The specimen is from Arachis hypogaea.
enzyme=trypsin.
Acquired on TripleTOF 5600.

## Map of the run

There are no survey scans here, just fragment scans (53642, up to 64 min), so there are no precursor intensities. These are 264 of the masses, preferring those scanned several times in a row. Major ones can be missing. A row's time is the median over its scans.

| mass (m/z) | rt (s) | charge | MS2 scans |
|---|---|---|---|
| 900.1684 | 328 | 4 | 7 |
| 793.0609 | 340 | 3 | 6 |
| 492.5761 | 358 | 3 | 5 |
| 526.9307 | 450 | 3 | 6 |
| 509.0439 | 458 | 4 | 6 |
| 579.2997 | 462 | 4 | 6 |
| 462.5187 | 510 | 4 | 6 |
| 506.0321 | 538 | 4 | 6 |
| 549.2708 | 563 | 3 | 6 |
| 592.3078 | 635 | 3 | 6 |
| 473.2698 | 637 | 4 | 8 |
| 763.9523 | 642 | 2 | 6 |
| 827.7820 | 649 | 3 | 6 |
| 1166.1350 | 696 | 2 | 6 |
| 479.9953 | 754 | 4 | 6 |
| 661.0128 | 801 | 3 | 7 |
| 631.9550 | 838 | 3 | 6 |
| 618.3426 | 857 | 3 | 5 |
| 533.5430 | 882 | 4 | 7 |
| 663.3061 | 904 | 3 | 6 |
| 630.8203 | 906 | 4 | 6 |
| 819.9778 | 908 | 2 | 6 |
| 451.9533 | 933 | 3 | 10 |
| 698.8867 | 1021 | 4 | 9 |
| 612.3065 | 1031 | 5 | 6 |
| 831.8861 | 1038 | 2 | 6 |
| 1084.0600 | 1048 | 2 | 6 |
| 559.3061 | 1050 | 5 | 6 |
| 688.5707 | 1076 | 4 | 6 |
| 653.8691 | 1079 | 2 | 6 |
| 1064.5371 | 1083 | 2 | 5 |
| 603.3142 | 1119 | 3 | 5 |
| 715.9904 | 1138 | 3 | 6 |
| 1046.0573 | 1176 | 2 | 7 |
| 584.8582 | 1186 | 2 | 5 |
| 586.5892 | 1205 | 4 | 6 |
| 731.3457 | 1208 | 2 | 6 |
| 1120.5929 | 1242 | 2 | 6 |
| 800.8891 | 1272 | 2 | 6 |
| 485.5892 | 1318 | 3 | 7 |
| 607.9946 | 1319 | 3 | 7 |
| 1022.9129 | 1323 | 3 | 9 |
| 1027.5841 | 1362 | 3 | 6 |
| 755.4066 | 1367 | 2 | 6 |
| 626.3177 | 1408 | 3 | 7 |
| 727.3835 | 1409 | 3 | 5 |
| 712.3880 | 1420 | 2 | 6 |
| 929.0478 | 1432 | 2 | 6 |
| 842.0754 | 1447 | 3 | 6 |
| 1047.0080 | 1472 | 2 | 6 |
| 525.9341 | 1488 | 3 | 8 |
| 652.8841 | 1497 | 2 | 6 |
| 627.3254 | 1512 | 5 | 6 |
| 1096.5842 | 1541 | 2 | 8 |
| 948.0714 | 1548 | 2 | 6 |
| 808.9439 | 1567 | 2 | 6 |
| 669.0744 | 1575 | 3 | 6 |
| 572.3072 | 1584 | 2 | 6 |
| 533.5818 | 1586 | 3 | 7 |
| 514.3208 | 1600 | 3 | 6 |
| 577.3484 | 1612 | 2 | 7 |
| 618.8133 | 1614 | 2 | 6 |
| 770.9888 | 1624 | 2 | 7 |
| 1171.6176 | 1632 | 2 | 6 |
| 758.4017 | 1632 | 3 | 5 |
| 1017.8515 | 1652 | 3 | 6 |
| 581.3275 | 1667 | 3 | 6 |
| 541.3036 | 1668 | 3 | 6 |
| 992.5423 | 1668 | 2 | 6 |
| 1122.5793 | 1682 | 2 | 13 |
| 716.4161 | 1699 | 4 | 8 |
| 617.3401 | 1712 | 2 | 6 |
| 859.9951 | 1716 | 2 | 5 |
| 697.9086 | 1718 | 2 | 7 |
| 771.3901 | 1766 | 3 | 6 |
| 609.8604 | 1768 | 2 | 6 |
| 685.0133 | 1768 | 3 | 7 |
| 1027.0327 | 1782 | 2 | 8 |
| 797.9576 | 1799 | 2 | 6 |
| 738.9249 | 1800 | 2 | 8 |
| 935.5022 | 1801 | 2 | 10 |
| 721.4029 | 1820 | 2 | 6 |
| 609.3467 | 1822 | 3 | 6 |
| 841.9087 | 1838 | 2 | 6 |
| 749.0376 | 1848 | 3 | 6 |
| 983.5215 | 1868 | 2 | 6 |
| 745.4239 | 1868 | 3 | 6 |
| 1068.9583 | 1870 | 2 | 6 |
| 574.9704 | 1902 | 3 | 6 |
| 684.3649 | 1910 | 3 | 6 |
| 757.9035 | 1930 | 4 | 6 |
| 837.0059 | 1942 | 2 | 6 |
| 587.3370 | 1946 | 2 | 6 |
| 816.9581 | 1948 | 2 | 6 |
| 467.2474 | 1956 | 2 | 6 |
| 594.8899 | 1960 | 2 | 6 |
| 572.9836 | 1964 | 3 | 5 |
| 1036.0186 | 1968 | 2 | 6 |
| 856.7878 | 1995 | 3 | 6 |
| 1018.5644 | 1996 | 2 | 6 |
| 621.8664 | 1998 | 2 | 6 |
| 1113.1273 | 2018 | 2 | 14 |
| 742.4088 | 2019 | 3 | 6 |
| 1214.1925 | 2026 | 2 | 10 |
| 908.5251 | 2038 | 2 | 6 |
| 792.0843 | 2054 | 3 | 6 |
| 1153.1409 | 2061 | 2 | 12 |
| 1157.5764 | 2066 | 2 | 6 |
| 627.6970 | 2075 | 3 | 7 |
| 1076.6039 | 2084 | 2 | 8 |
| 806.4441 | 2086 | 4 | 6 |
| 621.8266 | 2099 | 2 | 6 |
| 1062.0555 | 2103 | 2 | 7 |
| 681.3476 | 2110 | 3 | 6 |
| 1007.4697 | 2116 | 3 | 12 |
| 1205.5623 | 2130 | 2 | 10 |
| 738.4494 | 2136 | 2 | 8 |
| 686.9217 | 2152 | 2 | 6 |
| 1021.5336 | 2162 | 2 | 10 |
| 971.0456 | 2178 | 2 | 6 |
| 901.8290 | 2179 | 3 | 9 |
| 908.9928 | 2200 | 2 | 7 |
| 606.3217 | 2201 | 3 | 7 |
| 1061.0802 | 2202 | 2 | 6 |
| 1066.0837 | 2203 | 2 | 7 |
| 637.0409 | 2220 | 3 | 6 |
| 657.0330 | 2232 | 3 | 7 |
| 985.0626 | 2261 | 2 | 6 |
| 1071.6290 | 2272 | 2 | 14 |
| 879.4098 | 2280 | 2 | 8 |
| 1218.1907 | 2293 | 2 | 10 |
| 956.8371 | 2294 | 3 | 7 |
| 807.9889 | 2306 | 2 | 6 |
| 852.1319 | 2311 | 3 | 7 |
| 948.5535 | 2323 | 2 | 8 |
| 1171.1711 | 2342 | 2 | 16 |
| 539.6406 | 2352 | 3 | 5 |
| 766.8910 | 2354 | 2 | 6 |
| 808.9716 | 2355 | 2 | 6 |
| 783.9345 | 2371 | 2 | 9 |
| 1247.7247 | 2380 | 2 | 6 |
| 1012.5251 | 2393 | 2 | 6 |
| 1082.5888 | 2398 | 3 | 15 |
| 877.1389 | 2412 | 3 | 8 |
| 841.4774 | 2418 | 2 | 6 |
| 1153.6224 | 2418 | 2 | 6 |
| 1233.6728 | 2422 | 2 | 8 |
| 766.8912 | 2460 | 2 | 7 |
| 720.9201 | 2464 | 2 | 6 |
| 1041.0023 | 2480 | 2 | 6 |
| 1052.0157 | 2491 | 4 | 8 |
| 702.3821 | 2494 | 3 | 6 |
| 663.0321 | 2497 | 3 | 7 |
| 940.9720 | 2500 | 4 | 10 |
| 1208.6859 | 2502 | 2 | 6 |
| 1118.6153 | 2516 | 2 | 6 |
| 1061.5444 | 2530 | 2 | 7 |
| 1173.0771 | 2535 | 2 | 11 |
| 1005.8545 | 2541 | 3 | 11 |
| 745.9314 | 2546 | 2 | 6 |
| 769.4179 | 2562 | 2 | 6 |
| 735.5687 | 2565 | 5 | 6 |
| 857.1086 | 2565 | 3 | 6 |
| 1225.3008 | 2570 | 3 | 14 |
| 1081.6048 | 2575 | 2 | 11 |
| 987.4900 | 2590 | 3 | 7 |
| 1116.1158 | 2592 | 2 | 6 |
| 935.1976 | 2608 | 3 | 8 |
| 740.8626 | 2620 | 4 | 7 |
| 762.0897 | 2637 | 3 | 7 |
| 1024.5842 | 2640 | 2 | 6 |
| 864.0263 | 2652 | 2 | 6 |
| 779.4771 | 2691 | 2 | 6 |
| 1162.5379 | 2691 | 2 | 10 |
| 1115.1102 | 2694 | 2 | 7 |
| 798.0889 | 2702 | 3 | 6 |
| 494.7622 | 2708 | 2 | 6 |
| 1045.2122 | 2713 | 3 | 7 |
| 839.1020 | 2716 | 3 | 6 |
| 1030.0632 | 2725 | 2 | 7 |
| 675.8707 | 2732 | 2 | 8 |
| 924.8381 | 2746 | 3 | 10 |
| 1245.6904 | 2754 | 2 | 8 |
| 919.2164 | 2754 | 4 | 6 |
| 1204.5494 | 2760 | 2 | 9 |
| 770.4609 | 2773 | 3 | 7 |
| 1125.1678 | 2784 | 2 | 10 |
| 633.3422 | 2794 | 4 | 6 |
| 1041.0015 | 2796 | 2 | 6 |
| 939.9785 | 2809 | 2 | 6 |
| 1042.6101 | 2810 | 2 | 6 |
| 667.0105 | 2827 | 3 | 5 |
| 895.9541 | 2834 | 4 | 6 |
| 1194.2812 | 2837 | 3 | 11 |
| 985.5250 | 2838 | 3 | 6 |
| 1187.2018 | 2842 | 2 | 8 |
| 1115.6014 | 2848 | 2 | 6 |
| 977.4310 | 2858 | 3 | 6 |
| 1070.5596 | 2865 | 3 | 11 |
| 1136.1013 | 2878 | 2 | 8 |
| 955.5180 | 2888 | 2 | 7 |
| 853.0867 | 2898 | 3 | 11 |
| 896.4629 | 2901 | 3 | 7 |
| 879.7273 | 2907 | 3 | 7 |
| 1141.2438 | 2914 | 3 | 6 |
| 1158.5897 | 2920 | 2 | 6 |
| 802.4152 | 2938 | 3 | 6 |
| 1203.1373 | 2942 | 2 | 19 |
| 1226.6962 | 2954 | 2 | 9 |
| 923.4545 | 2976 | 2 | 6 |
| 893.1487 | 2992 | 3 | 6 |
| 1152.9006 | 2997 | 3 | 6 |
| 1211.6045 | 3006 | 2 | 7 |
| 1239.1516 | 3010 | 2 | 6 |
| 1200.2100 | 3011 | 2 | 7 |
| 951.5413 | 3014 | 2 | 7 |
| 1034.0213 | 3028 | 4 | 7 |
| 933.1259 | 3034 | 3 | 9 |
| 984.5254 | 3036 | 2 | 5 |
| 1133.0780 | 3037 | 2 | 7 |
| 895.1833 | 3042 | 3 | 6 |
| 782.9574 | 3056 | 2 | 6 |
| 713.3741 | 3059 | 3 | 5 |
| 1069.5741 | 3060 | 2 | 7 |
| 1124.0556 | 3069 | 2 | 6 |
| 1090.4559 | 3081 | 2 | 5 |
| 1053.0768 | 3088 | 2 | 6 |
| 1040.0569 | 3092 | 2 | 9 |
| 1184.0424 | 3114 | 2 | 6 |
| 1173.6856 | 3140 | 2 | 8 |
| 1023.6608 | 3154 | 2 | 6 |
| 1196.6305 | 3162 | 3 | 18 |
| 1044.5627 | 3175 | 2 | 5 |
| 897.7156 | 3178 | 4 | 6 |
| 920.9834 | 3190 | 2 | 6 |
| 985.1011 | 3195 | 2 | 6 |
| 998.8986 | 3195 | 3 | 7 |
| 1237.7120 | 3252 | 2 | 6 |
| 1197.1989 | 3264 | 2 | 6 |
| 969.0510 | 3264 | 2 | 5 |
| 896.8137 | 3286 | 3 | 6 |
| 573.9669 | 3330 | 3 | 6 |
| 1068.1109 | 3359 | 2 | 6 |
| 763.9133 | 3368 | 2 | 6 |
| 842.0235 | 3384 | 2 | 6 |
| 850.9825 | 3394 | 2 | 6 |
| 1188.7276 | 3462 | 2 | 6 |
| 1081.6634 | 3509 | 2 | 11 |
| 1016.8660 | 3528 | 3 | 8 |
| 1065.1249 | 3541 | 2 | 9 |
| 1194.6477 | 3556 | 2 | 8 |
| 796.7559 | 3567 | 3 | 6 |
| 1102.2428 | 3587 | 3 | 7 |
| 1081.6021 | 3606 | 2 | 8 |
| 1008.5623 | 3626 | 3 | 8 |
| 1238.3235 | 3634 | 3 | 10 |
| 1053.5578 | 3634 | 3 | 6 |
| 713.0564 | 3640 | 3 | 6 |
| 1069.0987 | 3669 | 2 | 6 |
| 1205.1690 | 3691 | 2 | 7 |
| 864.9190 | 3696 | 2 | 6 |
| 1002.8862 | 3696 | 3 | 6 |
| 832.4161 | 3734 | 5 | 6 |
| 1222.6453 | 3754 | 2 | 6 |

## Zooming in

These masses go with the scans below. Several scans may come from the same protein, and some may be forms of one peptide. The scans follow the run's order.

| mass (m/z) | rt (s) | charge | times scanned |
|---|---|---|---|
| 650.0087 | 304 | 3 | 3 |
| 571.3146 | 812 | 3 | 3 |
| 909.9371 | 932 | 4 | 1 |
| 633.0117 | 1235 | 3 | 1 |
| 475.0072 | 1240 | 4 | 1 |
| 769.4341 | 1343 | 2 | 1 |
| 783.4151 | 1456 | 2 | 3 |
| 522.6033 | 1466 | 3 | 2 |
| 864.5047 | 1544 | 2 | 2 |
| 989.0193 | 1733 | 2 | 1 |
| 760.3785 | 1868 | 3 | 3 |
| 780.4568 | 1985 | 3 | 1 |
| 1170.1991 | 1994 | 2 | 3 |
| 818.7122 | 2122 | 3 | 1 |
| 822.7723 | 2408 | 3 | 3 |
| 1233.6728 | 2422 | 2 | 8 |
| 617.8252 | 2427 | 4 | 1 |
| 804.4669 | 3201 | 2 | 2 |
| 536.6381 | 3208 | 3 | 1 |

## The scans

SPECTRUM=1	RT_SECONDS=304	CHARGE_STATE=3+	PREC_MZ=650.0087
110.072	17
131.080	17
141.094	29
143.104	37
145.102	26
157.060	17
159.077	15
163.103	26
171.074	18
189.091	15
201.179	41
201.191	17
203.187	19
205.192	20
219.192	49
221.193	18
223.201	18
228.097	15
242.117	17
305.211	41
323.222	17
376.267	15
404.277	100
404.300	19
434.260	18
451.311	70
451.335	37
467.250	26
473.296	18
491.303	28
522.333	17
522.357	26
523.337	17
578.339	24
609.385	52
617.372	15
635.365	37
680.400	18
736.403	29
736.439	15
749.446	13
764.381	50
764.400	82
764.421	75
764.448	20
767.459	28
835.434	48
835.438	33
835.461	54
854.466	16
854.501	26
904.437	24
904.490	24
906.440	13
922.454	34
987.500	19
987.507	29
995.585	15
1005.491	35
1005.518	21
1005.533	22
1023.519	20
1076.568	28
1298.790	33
Possible peptides: {"[iTRAQ8plex]-VSSGEASTASSASAK[iTRAQ8plex]": 0.99}
From: DNA repair protein RAD23 (Ahy_A04g017094, A0A445D9W3)
Peak labels: 305.211 = intact tag; 404.277 = b1; 451.311 = y1; 473.296 = b2-18; 491.303 = b2; 522.357 = y2; 578.339 = b3; 609.385 = y3; 635.365 = b4; 749.446 = y5-18; 764.381 = y14-17^2; 764.400 = b5; 767.459 = y5; 835.438 = b6; 854.501 = y6; 922.454 = b7; 1005.518 = b8-18; 1023.519 = b8; 1076.568 = b9-18

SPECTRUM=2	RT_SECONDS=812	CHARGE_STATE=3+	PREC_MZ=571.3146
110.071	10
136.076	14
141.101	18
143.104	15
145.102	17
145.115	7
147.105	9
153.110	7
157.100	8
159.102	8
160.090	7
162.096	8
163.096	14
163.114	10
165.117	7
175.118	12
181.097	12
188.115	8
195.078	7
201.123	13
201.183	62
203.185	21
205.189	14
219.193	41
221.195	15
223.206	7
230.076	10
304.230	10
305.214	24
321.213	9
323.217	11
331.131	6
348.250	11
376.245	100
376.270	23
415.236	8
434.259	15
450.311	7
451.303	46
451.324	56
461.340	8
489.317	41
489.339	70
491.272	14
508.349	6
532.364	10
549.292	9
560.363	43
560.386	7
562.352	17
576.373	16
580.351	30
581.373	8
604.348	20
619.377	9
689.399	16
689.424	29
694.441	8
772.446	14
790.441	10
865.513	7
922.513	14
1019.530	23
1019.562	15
Possible peptides: {"[iTRAQ8plex]-ALAETGGDLEK[iTRAQ8plex]": 0.99}
From: Elongation factor Ts, mitochondrial (EFTS, A0A445D3C0)
Peak labels: 230.076 = internal GGD; 305.214 = intact tag; 348.250 = a1; 376.245 = b1; 451.324 = y1; 461.340 = a2; 489.339 = b2; 560.363 = b3; 562.352 = y2-18; 580.351 = y2; 689.424 = b4; 772.446 = b5-18; 922.513 = y6; 1019.530 = b8

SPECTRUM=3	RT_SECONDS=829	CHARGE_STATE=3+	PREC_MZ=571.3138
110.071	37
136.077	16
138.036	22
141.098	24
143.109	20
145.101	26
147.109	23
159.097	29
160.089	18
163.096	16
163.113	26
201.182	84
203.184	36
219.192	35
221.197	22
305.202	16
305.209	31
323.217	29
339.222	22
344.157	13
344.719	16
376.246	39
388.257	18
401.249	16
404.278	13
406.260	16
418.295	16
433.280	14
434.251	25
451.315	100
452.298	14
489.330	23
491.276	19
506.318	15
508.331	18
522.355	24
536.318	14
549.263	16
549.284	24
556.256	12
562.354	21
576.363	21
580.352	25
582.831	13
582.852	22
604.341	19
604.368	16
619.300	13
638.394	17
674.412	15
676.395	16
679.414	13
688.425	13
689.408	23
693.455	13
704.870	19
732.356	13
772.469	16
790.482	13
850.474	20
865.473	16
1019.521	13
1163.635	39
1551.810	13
The same precursor as scan 2 and at about the same time. Recurring here: scan 2's b1, b2, b4, b8, y1 and y2.
Possible peptides: {"[iTRAQ8plex]-ALAETGGDLEK[iTRAQ8plex]": 0.99}
From: Elongation factor Ts, mitochondrial (EFTS, A0A445D3C0)
Peak labels: 305.209 = intact tag; 376.246 = b1; 451.315 = y1; 489.330 = b2; 580.352 = y2; 689.408 = b4; 1019.521 = b8

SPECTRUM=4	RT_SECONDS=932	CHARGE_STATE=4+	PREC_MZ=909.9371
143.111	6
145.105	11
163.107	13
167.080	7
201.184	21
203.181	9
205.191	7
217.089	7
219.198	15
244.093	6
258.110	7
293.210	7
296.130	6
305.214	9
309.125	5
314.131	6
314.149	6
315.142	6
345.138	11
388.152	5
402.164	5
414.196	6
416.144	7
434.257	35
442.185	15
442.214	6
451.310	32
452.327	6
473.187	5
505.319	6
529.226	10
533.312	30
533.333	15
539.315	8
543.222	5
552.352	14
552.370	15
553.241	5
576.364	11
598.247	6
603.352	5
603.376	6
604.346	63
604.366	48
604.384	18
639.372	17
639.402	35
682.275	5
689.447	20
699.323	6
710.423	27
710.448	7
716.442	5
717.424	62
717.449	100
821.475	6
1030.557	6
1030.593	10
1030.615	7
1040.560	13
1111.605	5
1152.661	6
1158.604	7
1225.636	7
Possible peptides: {"[iTRAQ8plex]-EVAIPSEQSSTFSNSN[Deamidated]GQDGANASDQASTK[iTRAQ8plex]": 0.45, "[iTRAQ8plex]-EVAIPSEQSSTFSNSNGQDGANASDQASTK[iTRAQ8plex] picked at isotope +1": 0.30, "[iTRAQ8plex]-EVAIPSEQSSTFSN[Deamidated]SNGQDGANASDQASTK[iTRAQ8plex]": 0.10, "something unlisted": 0.15}
Either deamidation, or the instrument picked a heavier isotope.
From: Elongation factor Ts, mitochondrial (EFTS, A0A445D3C0)
Peak labels under the best match: 244.093 = internal QD; 258.110 = internal EQ; 305.214 = intact tag; 314.149 = internal GANA; 402.164 = internal ASDQ; 416.144 = internal N[Deamidated]GQD; 434.257 = b1; 529.226 = internal PSEQS; 533.333 = b2; 552.370 = y2; 576.364 = a3; 604.366 = b3; 639.402 = y3; 710.448 = y4; 717.449 = b4; 821.475 = y5-17; 1030.593 = b7; 1040.560 = y7; 1111.605 = y8; 1225.636 = y9

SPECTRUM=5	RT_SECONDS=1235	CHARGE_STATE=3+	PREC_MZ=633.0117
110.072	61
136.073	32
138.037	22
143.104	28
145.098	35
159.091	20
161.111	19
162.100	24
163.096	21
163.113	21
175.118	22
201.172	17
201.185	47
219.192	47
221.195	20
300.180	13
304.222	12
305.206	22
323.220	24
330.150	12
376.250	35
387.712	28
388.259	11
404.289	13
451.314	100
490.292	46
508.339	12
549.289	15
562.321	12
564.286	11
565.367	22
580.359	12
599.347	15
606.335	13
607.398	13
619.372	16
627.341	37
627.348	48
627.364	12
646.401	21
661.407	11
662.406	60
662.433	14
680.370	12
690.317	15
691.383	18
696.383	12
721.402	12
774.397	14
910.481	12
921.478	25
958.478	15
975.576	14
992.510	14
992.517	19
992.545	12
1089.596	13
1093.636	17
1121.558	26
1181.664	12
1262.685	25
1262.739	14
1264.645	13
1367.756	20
Possible peptides: {"[iTRAQ8plex]-ANHFFAELPDK[iTRAQ8plex]": 0.99}
From: Protein argonaute (Ahy_A09g042408, A0A445BFR7)
Peak labels: 110.072 = imm. H; 376.250 = b1; 387.712 = b4^2; 451.314 = y1; 490.292 = b2; 562.321 = y7^2; 599.347 = a3; 627.341 = precursor-17^3; 627.348 = b3; 921.478 = b5; 992.517 = b6; 1121.558 = b7

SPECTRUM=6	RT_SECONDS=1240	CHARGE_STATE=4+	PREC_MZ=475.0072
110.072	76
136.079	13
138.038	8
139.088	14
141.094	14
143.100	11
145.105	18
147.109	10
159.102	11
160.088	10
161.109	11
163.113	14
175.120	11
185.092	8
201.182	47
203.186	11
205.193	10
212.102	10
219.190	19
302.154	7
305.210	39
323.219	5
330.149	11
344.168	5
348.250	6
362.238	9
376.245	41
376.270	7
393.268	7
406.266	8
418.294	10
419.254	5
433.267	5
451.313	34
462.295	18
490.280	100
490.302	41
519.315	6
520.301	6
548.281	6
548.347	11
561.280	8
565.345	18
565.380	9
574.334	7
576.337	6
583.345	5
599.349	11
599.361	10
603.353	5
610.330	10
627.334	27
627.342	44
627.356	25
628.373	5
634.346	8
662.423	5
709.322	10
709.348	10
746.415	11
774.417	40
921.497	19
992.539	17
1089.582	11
The same neutral mass as scan 5, at another charge and at about the same time. The peaks in common include that scan's b1, b2, b3, b5, b6 and y1.
Possible peptides: {"[iTRAQ8plex]-ANHFFAELPDK[iTRAQ8plex]": 0.99}
From: Protein argonaute (Ahy_A09g042408, A0A445BFR7)
Peak labels: 110.072 = imm. H; 348.250 = a1; 376.245 = b1; 451.313 = y1; 462.295 = a2; 490.302 = b2; 561.280 = b7^2; 599.361 = a3; 610.330 = b3-17; 627.342 = y8-17^2; 627.356 = b3; 774.417 = b4; 921.497 = b5; 992.539 = b6

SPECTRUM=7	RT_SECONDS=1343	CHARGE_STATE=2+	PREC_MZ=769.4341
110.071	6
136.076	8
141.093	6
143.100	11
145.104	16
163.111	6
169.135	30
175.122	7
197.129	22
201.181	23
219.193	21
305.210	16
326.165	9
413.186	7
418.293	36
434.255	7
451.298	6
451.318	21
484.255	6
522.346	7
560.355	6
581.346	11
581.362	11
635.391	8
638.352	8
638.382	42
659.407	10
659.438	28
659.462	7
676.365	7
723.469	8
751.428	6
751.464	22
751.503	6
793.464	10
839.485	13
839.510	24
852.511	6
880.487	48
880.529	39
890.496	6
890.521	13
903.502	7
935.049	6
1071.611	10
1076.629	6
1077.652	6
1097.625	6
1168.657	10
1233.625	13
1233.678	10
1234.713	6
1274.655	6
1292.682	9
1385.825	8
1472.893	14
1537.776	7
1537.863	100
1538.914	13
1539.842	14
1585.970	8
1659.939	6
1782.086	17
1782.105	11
Possible peptides: {"[iTRAQ8plex]-ESLGGLPLYQR picked at isotope +1": 0.55, "[iTRAQ8plex]-EVDPK[iTRAQ8plex]GER": 0.05, "something unlisted": 0.40}
More than one sequence is compatible with the scan.
From: Cytochrome b-c1 complex subunit 7 (Ahy_A06g030365, A0A445CVZ9), if the peptide is right
Peak labels under the best match: 136.076 = imm. Y; 175.122 = y1; 305.210 = intact tag; 434.255 = b1; 676.365 = y5; 903.502 = y8; 1234.713 = b9

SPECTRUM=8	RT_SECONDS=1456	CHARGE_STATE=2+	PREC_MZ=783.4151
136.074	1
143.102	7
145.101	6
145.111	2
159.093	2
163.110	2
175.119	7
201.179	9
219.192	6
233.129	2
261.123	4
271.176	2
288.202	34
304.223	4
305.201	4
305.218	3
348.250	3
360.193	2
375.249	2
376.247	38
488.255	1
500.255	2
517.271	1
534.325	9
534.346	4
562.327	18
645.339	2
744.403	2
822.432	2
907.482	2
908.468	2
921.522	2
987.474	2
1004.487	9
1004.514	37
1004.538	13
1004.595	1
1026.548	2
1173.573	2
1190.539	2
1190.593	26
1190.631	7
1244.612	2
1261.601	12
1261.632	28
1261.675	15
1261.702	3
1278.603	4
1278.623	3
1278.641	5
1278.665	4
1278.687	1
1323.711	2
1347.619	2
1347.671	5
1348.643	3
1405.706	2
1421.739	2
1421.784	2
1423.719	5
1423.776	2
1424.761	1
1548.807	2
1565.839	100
Possible peptides: {"[iTRAQ8plex]-AWPYVQNDLR": 0.99}
From: 16 kDa subunit of oxygen evolving system of photosystem II (Ahy_A02g009518, A0A445EH87)
Peak labels: 136.074 = imm. Y; 159.093 = imm. W; 175.119 = y1; 233.129 = internal PY-28; 261.123 = internal PY; 271.176 = y2-17; 288.202 = y2; 348.250 = a1; 360.193 = internal PYV; 376.247 = b1; 517.271 = y4; 562.327 = b2; 744.403 = y6; 921.522 = b5; 1004.514 = y8; 1173.573 = y9-17; 1190.593 = y9; 1261.601 = b8-17; 1278.641 = b8; 1565.839 = precursor

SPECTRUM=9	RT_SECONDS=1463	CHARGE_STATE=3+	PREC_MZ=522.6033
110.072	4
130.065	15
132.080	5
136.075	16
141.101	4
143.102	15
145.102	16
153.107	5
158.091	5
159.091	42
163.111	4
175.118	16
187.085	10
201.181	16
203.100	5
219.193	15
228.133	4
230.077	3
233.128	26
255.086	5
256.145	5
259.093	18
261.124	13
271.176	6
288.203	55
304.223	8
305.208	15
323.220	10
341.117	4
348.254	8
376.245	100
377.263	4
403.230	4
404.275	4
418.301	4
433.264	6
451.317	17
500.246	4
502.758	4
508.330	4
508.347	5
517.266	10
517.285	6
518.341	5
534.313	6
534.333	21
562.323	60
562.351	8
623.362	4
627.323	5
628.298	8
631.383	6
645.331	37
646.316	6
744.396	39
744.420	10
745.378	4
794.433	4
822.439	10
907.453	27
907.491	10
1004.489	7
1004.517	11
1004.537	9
The same neutral mass as scan 8, at another charge and at about the same time. Recurring here: that scan's b1, b2, y1, y2, y4, y6 and y8.
Possible peptides: {"[iTRAQ8plex]-AWPYVQNDLR": 0.99}
From: 16 kDa subunit of oxygen evolving system of photosystem II (Ahy_A02g009518, A0A445EH87)
Peak labels: 136.075 = imm. Y; 158.091 = y1-17; 159.091 = imm. W; 175.118 = y1; 228.133 = internal VQ; 230.077 = internal ND; 233.128 = internal PY-28; 261.124 = internal PY; 271.176 = y2-17; 288.203 = y2; 305.208 = intact tag; 348.254 = a1; 376.245 = b1; 403.230 = y3; 500.246 = y4-17; 502.758 = y8^2; 517.266 = y4; 534.333 = a2; 562.323 = b2; 627.323 = y5-18; 628.298 = y5-17; 631.383 = a3; 645.331 = y5; 744.396 = y6; 822.439 = b4; 907.453 = y7; 1004.517 = y8

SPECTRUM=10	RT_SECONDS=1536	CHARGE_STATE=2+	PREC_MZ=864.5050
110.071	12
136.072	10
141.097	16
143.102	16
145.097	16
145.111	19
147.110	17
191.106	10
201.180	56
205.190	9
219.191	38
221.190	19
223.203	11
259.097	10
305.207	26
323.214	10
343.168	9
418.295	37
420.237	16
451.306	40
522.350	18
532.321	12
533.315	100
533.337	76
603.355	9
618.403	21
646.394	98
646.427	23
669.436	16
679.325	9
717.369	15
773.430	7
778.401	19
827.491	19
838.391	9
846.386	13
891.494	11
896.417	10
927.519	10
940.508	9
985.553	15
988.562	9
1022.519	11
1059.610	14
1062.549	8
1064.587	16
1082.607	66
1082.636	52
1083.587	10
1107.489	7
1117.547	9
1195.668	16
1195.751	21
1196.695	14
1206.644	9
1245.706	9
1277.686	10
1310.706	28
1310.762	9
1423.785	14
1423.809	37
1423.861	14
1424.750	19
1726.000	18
Possible peptides: {"[iTRAQ8plex]-LDIPSASAFAK[iTRAQ8plex]": 0.99}
From: Protein TRIGALACTOSYLDIACYLGLYCEROL 4 (Ahy_B09g095966, A0A444XHJ4)
Peak labels: 418.295 = b1; 451.306 = y1; 522.350 = y2; 533.315 = b2; 618.403 = a3; 646.394 = b3; 669.436 = y3; 827.491 = y5; 985.553 = y7; 988.562 = b7; 1059.610 = b8; 1064.587 = y8-18; 1082.607 = y8; 1195.668 = y9; 1206.644 = b9; 1277.686 = b10; 1310.706 = y10

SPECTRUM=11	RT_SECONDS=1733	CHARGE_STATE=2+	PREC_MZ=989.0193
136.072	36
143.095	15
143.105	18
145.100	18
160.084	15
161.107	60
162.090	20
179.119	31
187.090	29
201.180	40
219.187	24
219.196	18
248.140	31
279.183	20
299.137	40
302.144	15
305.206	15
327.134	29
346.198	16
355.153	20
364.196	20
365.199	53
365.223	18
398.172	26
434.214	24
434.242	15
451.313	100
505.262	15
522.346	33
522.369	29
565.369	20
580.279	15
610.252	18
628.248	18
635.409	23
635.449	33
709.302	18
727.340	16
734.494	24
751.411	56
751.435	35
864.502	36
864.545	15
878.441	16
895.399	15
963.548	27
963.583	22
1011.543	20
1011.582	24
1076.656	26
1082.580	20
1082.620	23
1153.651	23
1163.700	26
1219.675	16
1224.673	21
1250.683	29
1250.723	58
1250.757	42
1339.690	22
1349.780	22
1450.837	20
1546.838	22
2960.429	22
Possible peptides: {"YYAETVSSLNDVLAK[iTRAQ8plex]": 0.99}
From: 16 kDa subunit of oxygen evolving system of photosystem II (Ahy_A02g009518, A0A445EH87)
Peak labels: 299.137 = a2; 327.134 = b2; 398.172 = b3; 451.313 = y1; 522.346 = y2; 610.252 = b5-18; 635.449 = y3; 727.340 = b6; 734.494 = y4; 963.583 = y6; 1076.656 = y7; 1163.700 = y8; 1250.723 = y9; 1349.780 = y10; 1450.837 = y11

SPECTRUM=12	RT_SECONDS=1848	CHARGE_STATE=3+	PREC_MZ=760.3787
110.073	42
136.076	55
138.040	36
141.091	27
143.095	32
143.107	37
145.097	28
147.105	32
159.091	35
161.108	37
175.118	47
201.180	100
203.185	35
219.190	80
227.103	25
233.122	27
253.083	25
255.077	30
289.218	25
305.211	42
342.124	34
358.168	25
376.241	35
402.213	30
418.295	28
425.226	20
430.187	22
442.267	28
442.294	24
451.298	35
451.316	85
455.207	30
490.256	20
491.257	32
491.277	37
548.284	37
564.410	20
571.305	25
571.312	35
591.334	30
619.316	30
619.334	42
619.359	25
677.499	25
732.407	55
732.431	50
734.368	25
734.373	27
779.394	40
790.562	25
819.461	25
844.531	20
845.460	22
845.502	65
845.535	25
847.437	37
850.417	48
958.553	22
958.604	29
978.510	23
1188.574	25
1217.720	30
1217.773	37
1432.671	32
Possible peptides: {"[iTRAQ8plex]-HEYLPEDLQAMQTPFR": 0.99}
From: Cytochrome b-c1 complex subunit 7 (Ahy_A06g030365, A0A445CVZ9)
Peak labels: 110.073 = imm. H; 136.076 = imm. Y; 175.118 = y1; 305.211 = intact tag; 402.213 = y3-17; 442.267 = b1; 571.312 = b2; 734.373 = b3; 850.417 = y7; 1188.574 = b7; 1432.671 = y12

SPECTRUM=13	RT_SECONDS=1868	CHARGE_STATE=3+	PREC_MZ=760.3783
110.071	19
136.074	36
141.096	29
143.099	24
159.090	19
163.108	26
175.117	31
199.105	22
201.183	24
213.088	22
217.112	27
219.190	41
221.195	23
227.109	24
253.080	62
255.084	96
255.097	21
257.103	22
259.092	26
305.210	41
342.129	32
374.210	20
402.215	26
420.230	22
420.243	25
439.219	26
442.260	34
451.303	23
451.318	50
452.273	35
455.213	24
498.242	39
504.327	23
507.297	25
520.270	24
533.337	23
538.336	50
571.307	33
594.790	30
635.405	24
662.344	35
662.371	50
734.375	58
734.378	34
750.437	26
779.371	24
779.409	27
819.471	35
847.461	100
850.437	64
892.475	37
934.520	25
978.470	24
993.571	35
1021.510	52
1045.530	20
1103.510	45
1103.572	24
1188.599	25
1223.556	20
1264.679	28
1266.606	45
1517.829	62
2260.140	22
Same precursor as scan 12 and at about the same time. Shared peaks include that scan's b2, b3, b7, y1 and y7.
Possible peptides: {"[iTRAQ8plex]-HEYLPEDLQAMQTPFR": 0.90}
From: Cytochrome b-c1 complex subunit 7 (Ahy_A06g030365, A0A445CVZ9)
Peak labels: 110.071 = imm. H; 136.074 = imm. Y; 175.117 = y1; 305.210 = intact tag; 402.215 = y3-17; 571.307 = b2; 594.790 = b7^2; 734.378 = b3; 779.371 = y6; 847.461 = b4; 850.437 = y7; 978.470 = y8; 1188.599 = b7

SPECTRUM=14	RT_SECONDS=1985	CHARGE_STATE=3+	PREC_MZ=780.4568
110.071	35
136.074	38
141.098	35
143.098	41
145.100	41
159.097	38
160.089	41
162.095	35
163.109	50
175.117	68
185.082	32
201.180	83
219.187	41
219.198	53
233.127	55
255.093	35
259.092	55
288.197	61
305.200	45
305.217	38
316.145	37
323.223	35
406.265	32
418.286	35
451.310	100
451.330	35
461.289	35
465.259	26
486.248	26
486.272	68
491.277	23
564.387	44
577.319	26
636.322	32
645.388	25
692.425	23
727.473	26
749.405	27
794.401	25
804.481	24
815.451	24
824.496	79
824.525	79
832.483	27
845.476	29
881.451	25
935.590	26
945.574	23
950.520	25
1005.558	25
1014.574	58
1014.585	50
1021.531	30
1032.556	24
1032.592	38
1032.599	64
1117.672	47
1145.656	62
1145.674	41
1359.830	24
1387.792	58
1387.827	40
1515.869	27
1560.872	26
Possible peptides: {"[iTRAQ8plex]-RLEELSLLEQPYIK[iTRAQ8plex]": 0.99}
From: Elongation factor Ts, mitochondrial (EFTS, A0A445D3C0)
Peak labels: 136.074 = imm. Y; 451.310 = y1; 645.388 = y8-18^2; 727.473 = y3; 815.451 = b4-17; 824.525 = y4; 832.483 = b4; 945.574 = b5; 1014.585 = b6-18; 1032.599 = b6; 1145.674 = b7; 1387.827 = b9; 1515.869 = b10

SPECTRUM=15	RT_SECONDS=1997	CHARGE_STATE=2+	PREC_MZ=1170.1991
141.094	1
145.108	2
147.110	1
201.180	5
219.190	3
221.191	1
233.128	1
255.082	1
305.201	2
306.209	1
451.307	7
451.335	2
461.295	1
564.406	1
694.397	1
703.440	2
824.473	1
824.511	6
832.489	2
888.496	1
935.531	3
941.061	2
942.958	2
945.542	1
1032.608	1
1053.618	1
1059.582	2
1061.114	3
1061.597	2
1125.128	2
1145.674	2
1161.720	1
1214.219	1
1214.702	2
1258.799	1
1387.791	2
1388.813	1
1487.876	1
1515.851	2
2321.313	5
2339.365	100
Same neutral mass as scan 14, at another charge and at about the same time. The peaks in common include that scan's b4, b6, b7, b10 and y4.
Possible peptides: {"[iTRAQ8plex]-RLEELSLLEQPYIK[iTRAQ8plex]": 0.90}
From: Elongation factor Ts, mitochondrial (EFTS, A0A445D3C0)
Peak labels: 564.406 = y2; 694.397 = b9^2; 703.440 = b3; 824.511 = y4; 832.489 = b4; 888.496 = b12^2; 1032.608 = b6; 1145.674 = b7; 1387.791 = b9; 1487.876 = a10; 1515.851 = b10; 2339.365 = precursor

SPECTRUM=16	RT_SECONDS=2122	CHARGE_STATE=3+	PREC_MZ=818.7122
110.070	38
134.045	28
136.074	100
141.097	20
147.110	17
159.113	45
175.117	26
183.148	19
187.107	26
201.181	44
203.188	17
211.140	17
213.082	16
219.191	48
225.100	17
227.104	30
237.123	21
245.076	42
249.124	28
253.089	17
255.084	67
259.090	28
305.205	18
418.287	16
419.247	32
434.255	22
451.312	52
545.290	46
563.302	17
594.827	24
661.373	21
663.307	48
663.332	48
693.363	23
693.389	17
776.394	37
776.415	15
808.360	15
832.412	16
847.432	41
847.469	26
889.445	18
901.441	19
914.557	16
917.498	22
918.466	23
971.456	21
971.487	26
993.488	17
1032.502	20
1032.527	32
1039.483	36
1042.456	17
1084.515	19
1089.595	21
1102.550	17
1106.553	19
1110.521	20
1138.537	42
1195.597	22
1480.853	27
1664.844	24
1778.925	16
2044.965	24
Possible peptides: {"[iTRAQ8plex]-NEDLAANYLLDHQNEFED": 0.99}
From: DNA repair protein RAD23 (Ahy_A04g017094, A0A445D9W3)
Peak labels: 110.070 = imm. H; 134.045 = y1; 136.074 = imm. Y; 245.076 = y2-18; 419.247 = b1; 663.332 = b3; 776.415 = b4; 847.432 = b5; 901.441 = b13^2; 918.466 = b6; 1032.527 = b7; 1195.597 = b8; 2044.965 = b15

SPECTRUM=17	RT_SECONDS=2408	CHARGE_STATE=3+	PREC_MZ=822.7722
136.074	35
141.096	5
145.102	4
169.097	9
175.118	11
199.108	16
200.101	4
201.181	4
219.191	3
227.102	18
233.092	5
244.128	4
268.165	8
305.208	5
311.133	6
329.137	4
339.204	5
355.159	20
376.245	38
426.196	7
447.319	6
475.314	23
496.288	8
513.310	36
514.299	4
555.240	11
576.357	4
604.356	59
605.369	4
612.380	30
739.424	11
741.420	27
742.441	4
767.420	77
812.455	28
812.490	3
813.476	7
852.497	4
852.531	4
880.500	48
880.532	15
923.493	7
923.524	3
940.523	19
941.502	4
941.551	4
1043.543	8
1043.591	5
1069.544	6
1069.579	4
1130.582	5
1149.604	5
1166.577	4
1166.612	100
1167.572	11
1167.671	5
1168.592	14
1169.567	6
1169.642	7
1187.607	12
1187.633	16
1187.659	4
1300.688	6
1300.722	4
Possible peptides: {"[iTRAQ8plex]-AVEYLYSGIPEQAEVPAVAR": 0.99}
From: DNA repair protein RAD23 (Ahy_A04g017094, A0A445D9W3)
Peak labels: 136.074 = imm. Y; 169.097 = internal PA; 175.118 = y1; 199.108 = internal PE-28; 200.101 = internal QA; 227.102 = internal PE; 268.165 = internal GIP; 305.208 = intact tag; 355.159 = internal PEQ; 376.245 = b1; 426.196 = internal PEQA; 447.319 = a2; 475.314 = b2; 496.288 = y5-17; 513.310 = y5; 555.240 = internal PEQAE; 576.357 = a3; 604.356 = b3; 612.380 = y6; 739.424 = a4; 741.420 = y7; 767.420 = b4; 812.455 = y8; 880.500 = b5; 923.493 = y9-17; 940.523 = y9; 1069.544 = y10; 1130.582 = b7; 1166.612 = y11; 1187.633 = b8; 1300.688 = b9

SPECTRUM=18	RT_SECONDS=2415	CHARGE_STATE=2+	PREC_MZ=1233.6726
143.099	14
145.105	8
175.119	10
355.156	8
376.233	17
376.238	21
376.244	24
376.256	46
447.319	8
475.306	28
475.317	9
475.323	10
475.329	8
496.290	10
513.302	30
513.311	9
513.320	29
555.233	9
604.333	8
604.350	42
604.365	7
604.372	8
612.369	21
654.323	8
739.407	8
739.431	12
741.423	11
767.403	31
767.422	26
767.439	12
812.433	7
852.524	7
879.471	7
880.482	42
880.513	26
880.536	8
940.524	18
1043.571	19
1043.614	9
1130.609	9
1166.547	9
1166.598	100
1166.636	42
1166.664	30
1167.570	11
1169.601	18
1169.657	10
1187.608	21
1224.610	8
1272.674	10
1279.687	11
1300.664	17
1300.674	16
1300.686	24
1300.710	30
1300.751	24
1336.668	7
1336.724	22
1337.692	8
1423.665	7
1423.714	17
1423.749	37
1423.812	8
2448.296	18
Same neutral mass as scan 17, in a different charge state and at about the same time. Recurring here: scan 17's b5, b8, b9, y1, y5, y7, y9 and y11.
Possible peptides: {"[iTRAQ8plex]-AVEYLYSGIPEQAEVPAVAR": 0.99}
From: DNA repair protein RAD23 (Ahy_A04g017094, A0A445D9W3)
Peak labels: 175.119 = y1; 376.256 = b1; 447.319 = a2; 475.317 = b2; 496.290 = y5-17; 513.311 = y5; 604.365 = b3; 739.431 = a4; 741.423 = y7; 767.422 = b4; 880.513 = b5; 940.524 = y9; 1043.571 = b6; 1130.609 = b7; 1166.598 = y11; 1169.601 = b8-18; 1187.608 = b8; 1279.687 = y12; 1300.710 = b9; 1336.724 = y13; 1423.749 = y14

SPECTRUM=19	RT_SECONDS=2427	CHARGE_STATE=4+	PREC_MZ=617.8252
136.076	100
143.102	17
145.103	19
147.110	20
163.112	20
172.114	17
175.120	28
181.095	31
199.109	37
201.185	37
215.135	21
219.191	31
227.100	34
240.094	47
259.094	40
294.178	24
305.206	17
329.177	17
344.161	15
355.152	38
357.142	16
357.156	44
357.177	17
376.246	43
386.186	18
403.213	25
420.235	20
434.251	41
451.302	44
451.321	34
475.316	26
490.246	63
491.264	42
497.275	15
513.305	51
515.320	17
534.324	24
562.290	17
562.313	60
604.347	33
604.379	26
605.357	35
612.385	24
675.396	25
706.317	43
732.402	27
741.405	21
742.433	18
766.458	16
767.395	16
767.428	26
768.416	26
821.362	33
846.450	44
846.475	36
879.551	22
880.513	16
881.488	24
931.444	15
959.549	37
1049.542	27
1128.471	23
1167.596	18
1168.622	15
Possible peptides: {"[iTRAQ8plex]-AVEYLYSGIPEQAEVPAVAR picked at isotope +2": 0.30, "[iTRAQ8plex]-AVEYLYSGIPEQ[Deamidated]AEVPAVAR picked at isotope +1": 0.25, "something unlisted": 0.45}
Either deamidation, or the instrument picked a heavier isotope.
From: DNA repair protein RAD23 (Ahy_A04g017094, A0A445D9W3), if the peptide is right
Peak labels under the best match: 136.076 = imm. Y; 175.120 = y1; 376.246 = b1; 475.316 = b2; 612.385 = y6; 767.428 = b4; 880.513 = b5

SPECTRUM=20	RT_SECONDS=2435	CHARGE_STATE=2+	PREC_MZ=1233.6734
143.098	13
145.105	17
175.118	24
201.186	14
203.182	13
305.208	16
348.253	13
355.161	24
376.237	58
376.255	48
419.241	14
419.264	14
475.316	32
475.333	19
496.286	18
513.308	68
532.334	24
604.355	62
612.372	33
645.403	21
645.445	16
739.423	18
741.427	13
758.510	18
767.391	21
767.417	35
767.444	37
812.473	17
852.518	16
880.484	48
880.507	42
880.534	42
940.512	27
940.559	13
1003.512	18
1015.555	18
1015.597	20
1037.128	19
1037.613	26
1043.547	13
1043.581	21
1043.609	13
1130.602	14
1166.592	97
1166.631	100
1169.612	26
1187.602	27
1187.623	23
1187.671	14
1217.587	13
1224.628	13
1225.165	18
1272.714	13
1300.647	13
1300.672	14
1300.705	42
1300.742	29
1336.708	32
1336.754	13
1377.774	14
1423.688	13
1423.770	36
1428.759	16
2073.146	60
Same precursor as scan 18 and at about the same time. Recurring here: scan 18's b8, b9, y1, y5, y7, y9, y13 and y14.
Possible peptides: {"[iTRAQ8plex]-AVEYLYSGIPEQAEVPAVAR": 0.99}
From: DNA repair protein RAD23 (Ahy_A04g017094, A0A445D9W3)
Peak labels: 175.118 = y1; 348.253 = a1; 355.161 = internal PEQ; 376.255 = b1; 475.316 = b2; 496.286 = y5-17; 513.308 = y5; 604.355 = b3; 612.372 = y6; 739.423 = a4; 741.427 = y7; 767.417 = b4; 812.473 = y8; 880.507 = b5; 940.512 = y9; 1043.581 = b6; 1130.602 = b7; 1166.631 = y11; 1169.612 = b8-18; 1187.623 = b8; 1225.165 = precursor-17^2; 1272.714 = a9; 1300.705 = b9; 1336.708 = y13; 1423.770 = y14

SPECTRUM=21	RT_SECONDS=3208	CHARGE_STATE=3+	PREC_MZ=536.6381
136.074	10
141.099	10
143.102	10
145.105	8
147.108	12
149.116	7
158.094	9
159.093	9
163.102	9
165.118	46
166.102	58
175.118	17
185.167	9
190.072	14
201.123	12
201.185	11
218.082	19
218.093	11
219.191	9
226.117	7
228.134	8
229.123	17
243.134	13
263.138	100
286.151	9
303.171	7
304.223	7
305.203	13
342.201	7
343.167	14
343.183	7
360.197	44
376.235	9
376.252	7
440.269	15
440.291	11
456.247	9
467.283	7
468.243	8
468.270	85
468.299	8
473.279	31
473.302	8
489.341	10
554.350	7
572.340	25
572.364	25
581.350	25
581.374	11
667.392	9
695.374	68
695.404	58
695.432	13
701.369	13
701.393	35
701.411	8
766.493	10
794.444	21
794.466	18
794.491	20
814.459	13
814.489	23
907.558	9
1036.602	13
Possible peptides: {"[iTRAQ8plex]-YLNVLEVLGGAR": 0.99}
From: CBM20 domain-containing protein (Ahy_B09g099418, A0A444XTP1)
Peak labels: 136.074 = imm. Y; 158.094 = y1-17; 175.118 = y1; 228.134 = internal LGG; 286.151 = y3-17; 342.201 = y7-18^2; 343.167 = y4-17; 360.197 = y4; 456.247 = internal NVLE; 468.270 = b1; 473.279 = y5; 572.340 = y6; 581.350 = b2; 695.404 = b3; 701.393 = y7; 794.466 = b4; 814.489 = y8; 907.558 = b5; 1036.602 = b6

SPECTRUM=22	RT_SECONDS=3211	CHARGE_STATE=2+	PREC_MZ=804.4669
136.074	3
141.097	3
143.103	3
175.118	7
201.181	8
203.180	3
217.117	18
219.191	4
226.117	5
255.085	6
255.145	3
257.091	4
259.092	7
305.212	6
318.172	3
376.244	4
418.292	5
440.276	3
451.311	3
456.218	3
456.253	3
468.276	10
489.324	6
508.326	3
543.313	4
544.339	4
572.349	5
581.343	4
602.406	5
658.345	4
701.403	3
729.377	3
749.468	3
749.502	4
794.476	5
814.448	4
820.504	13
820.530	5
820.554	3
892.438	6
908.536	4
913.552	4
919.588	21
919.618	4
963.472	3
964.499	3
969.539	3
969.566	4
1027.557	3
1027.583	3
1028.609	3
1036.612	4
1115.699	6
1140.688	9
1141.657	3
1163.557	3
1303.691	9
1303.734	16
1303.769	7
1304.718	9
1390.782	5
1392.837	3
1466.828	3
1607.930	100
Same neutral mass as scan 21, in a different charge state and at about the same time. Recurring here: scan 21's b1, b4, b6, y1, y6 and y7.
Possible peptides: {"[iTRAQ8plex]-YLNVLEVLGGAR": 0.90}
From: CBM20 domain-containing protein (Ahy_B09g099418, A0A444XTP1)
Peak labels: 136.074 = imm. Y; 175.118 = y1; 305.212 = intact tag; 440.276 = a1; 456.253 = y5-17; 468.276 = b1; 572.349 = y6; 701.403 = y7; 794.476 = b4; 913.552 = y9; 1027.583 = y10; 1036.612 = b6; 1140.688 = y11

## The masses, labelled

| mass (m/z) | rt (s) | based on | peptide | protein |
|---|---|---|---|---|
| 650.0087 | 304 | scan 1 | [iTRAQ8plex]-VSSGEASTASSASAK[iTRAQ8plex] | DNA repair protein RAD23 (A0A445D9W3) |
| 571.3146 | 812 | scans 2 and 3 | [iTRAQ8plex]-ALAETGGDLEK[iTRAQ8plex] | EFTS |
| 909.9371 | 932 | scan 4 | [iTRAQ8plex]-EVAIPSEQSSTFSNSN[Deamidated]GQDGANASDQASTK[iTRAQ8plex] (uncertain) | EFTS |
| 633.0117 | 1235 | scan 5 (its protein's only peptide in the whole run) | [iTRAQ8plex]-ANHFFAELPDK[iTRAQ8plex] | Protein argonaute (A0A445BFR7) (rests on one peptide) |
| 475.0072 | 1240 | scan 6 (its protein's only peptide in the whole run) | [iTRAQ8plex]-ANHFFAELPDK[iTRAQ8plex] | Protein argonaute (A0A445BFR7) (rests on one peptide) |
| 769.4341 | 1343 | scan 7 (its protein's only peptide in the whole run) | [iTRAQ8plex]-ESLGGLPLYQR picked at isotope +1 (uncertain) | Cytochrome b-c1 complex subunit 7 (A0A445CVZ9), if the peptide is right (rests on one peptide) |
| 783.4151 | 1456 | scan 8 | [iTRAQ8plex]-AWPYVQNDLR | 16 kDa subunit of oxygen evolving system of photosystem II (A0A445EH87) |
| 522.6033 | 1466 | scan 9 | [iTRAQ8plex]-AWPYVQNDLR | 16 kDa subunit of oxygen evolving system of photosystem II (A0A445EH87) |
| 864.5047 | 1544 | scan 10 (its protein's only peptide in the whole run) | [iTRAQ8plex]-LDIPSASAFAK[iTRAQ8plex] | Protein TRIGALACTOSYLDIACYLGLYCEROL 4 (A0A444XHJ4) (rests on one peptide) |
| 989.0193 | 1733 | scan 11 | YYAETVSSLNDVLAK[iTRAQ8plex] | 16 kDa subunit of oxygen evolving system of photosystem II (A0A445EH87) |
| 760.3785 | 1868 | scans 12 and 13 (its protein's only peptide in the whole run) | [iTRAQ8plex]-HEYLPEDLQAMQTPFR | Cytochrome b-c1 complex subunit 7 (A0A445CVZ9) (rests on one peptide) |
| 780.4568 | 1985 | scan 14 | [iTRAQ8plex]-RLEELSLLEQPYIK[iTRAQ8plex] | EFTS |
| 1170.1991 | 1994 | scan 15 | [iTRAQ8plex]-RLEELSLLEQPYIK[iTRAQ8plex] | EFTS |
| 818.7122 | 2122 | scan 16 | [iTRAQ8plex]-NEDLAANYLLDHQNEFED | DNA repair protein RAD23 (A0A445D9W3) |
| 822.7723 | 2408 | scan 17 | [iTRAQ8plex]-AVEYLYSGIPEQAEVPAVAR | DNA repair protein RAD23 (A0A445D9W3) |
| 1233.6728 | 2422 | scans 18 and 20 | [iTRAQ8plex]-AVEYLYSGIPEQAEVPAVAR | DNA repair protein RAD23 (A0A445D9W3) |
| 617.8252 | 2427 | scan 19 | [iTRAQ8plex]-AVEYLYSGIPEQAEVPAVAR picked at isotope +2 (only a guess) | DNA repair protein RAD23 (A0A445D9W3), if the peptide is right |
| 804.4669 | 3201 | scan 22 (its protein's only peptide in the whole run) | [iTRAQ8plex]-YLNVLEVLGGAR | CBM20 domain-containing protein (A0A444XTP1) (rests on one peptide) |
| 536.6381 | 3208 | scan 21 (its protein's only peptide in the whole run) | [iTRAQ8plex]-YLNVLEVLGGAR | CBM20 domain-containing protein (A0A444XTP1) (rests on one peptide) |

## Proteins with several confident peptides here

- Scans 1, 16, 17, 18 and 20: 3 peptides of DNA repair protein RAD23 (Ahy_A04g017094, A0A445D9W3). These scans cover residues 156-170, 369-388 and 544-561 of its 561 residues. Scan 19 may belong here too.
- Scans 2, 3, 4, 14 and 15: 3 peptides of Elongation factor Ts, mitochondrial (EFTS, A0A445D3C0). These scans cover residues 659-688, 839-852 and 954-964 of its 1138 residues.
- Scans 8, 9 and 11: 2 peptides of 16 kDa subunit of oxygen evolving system of photosystem II (Ahy_A02g009518, A0A445EH87). These scans cover residues 157-166 and 220-234 of its 236 residues.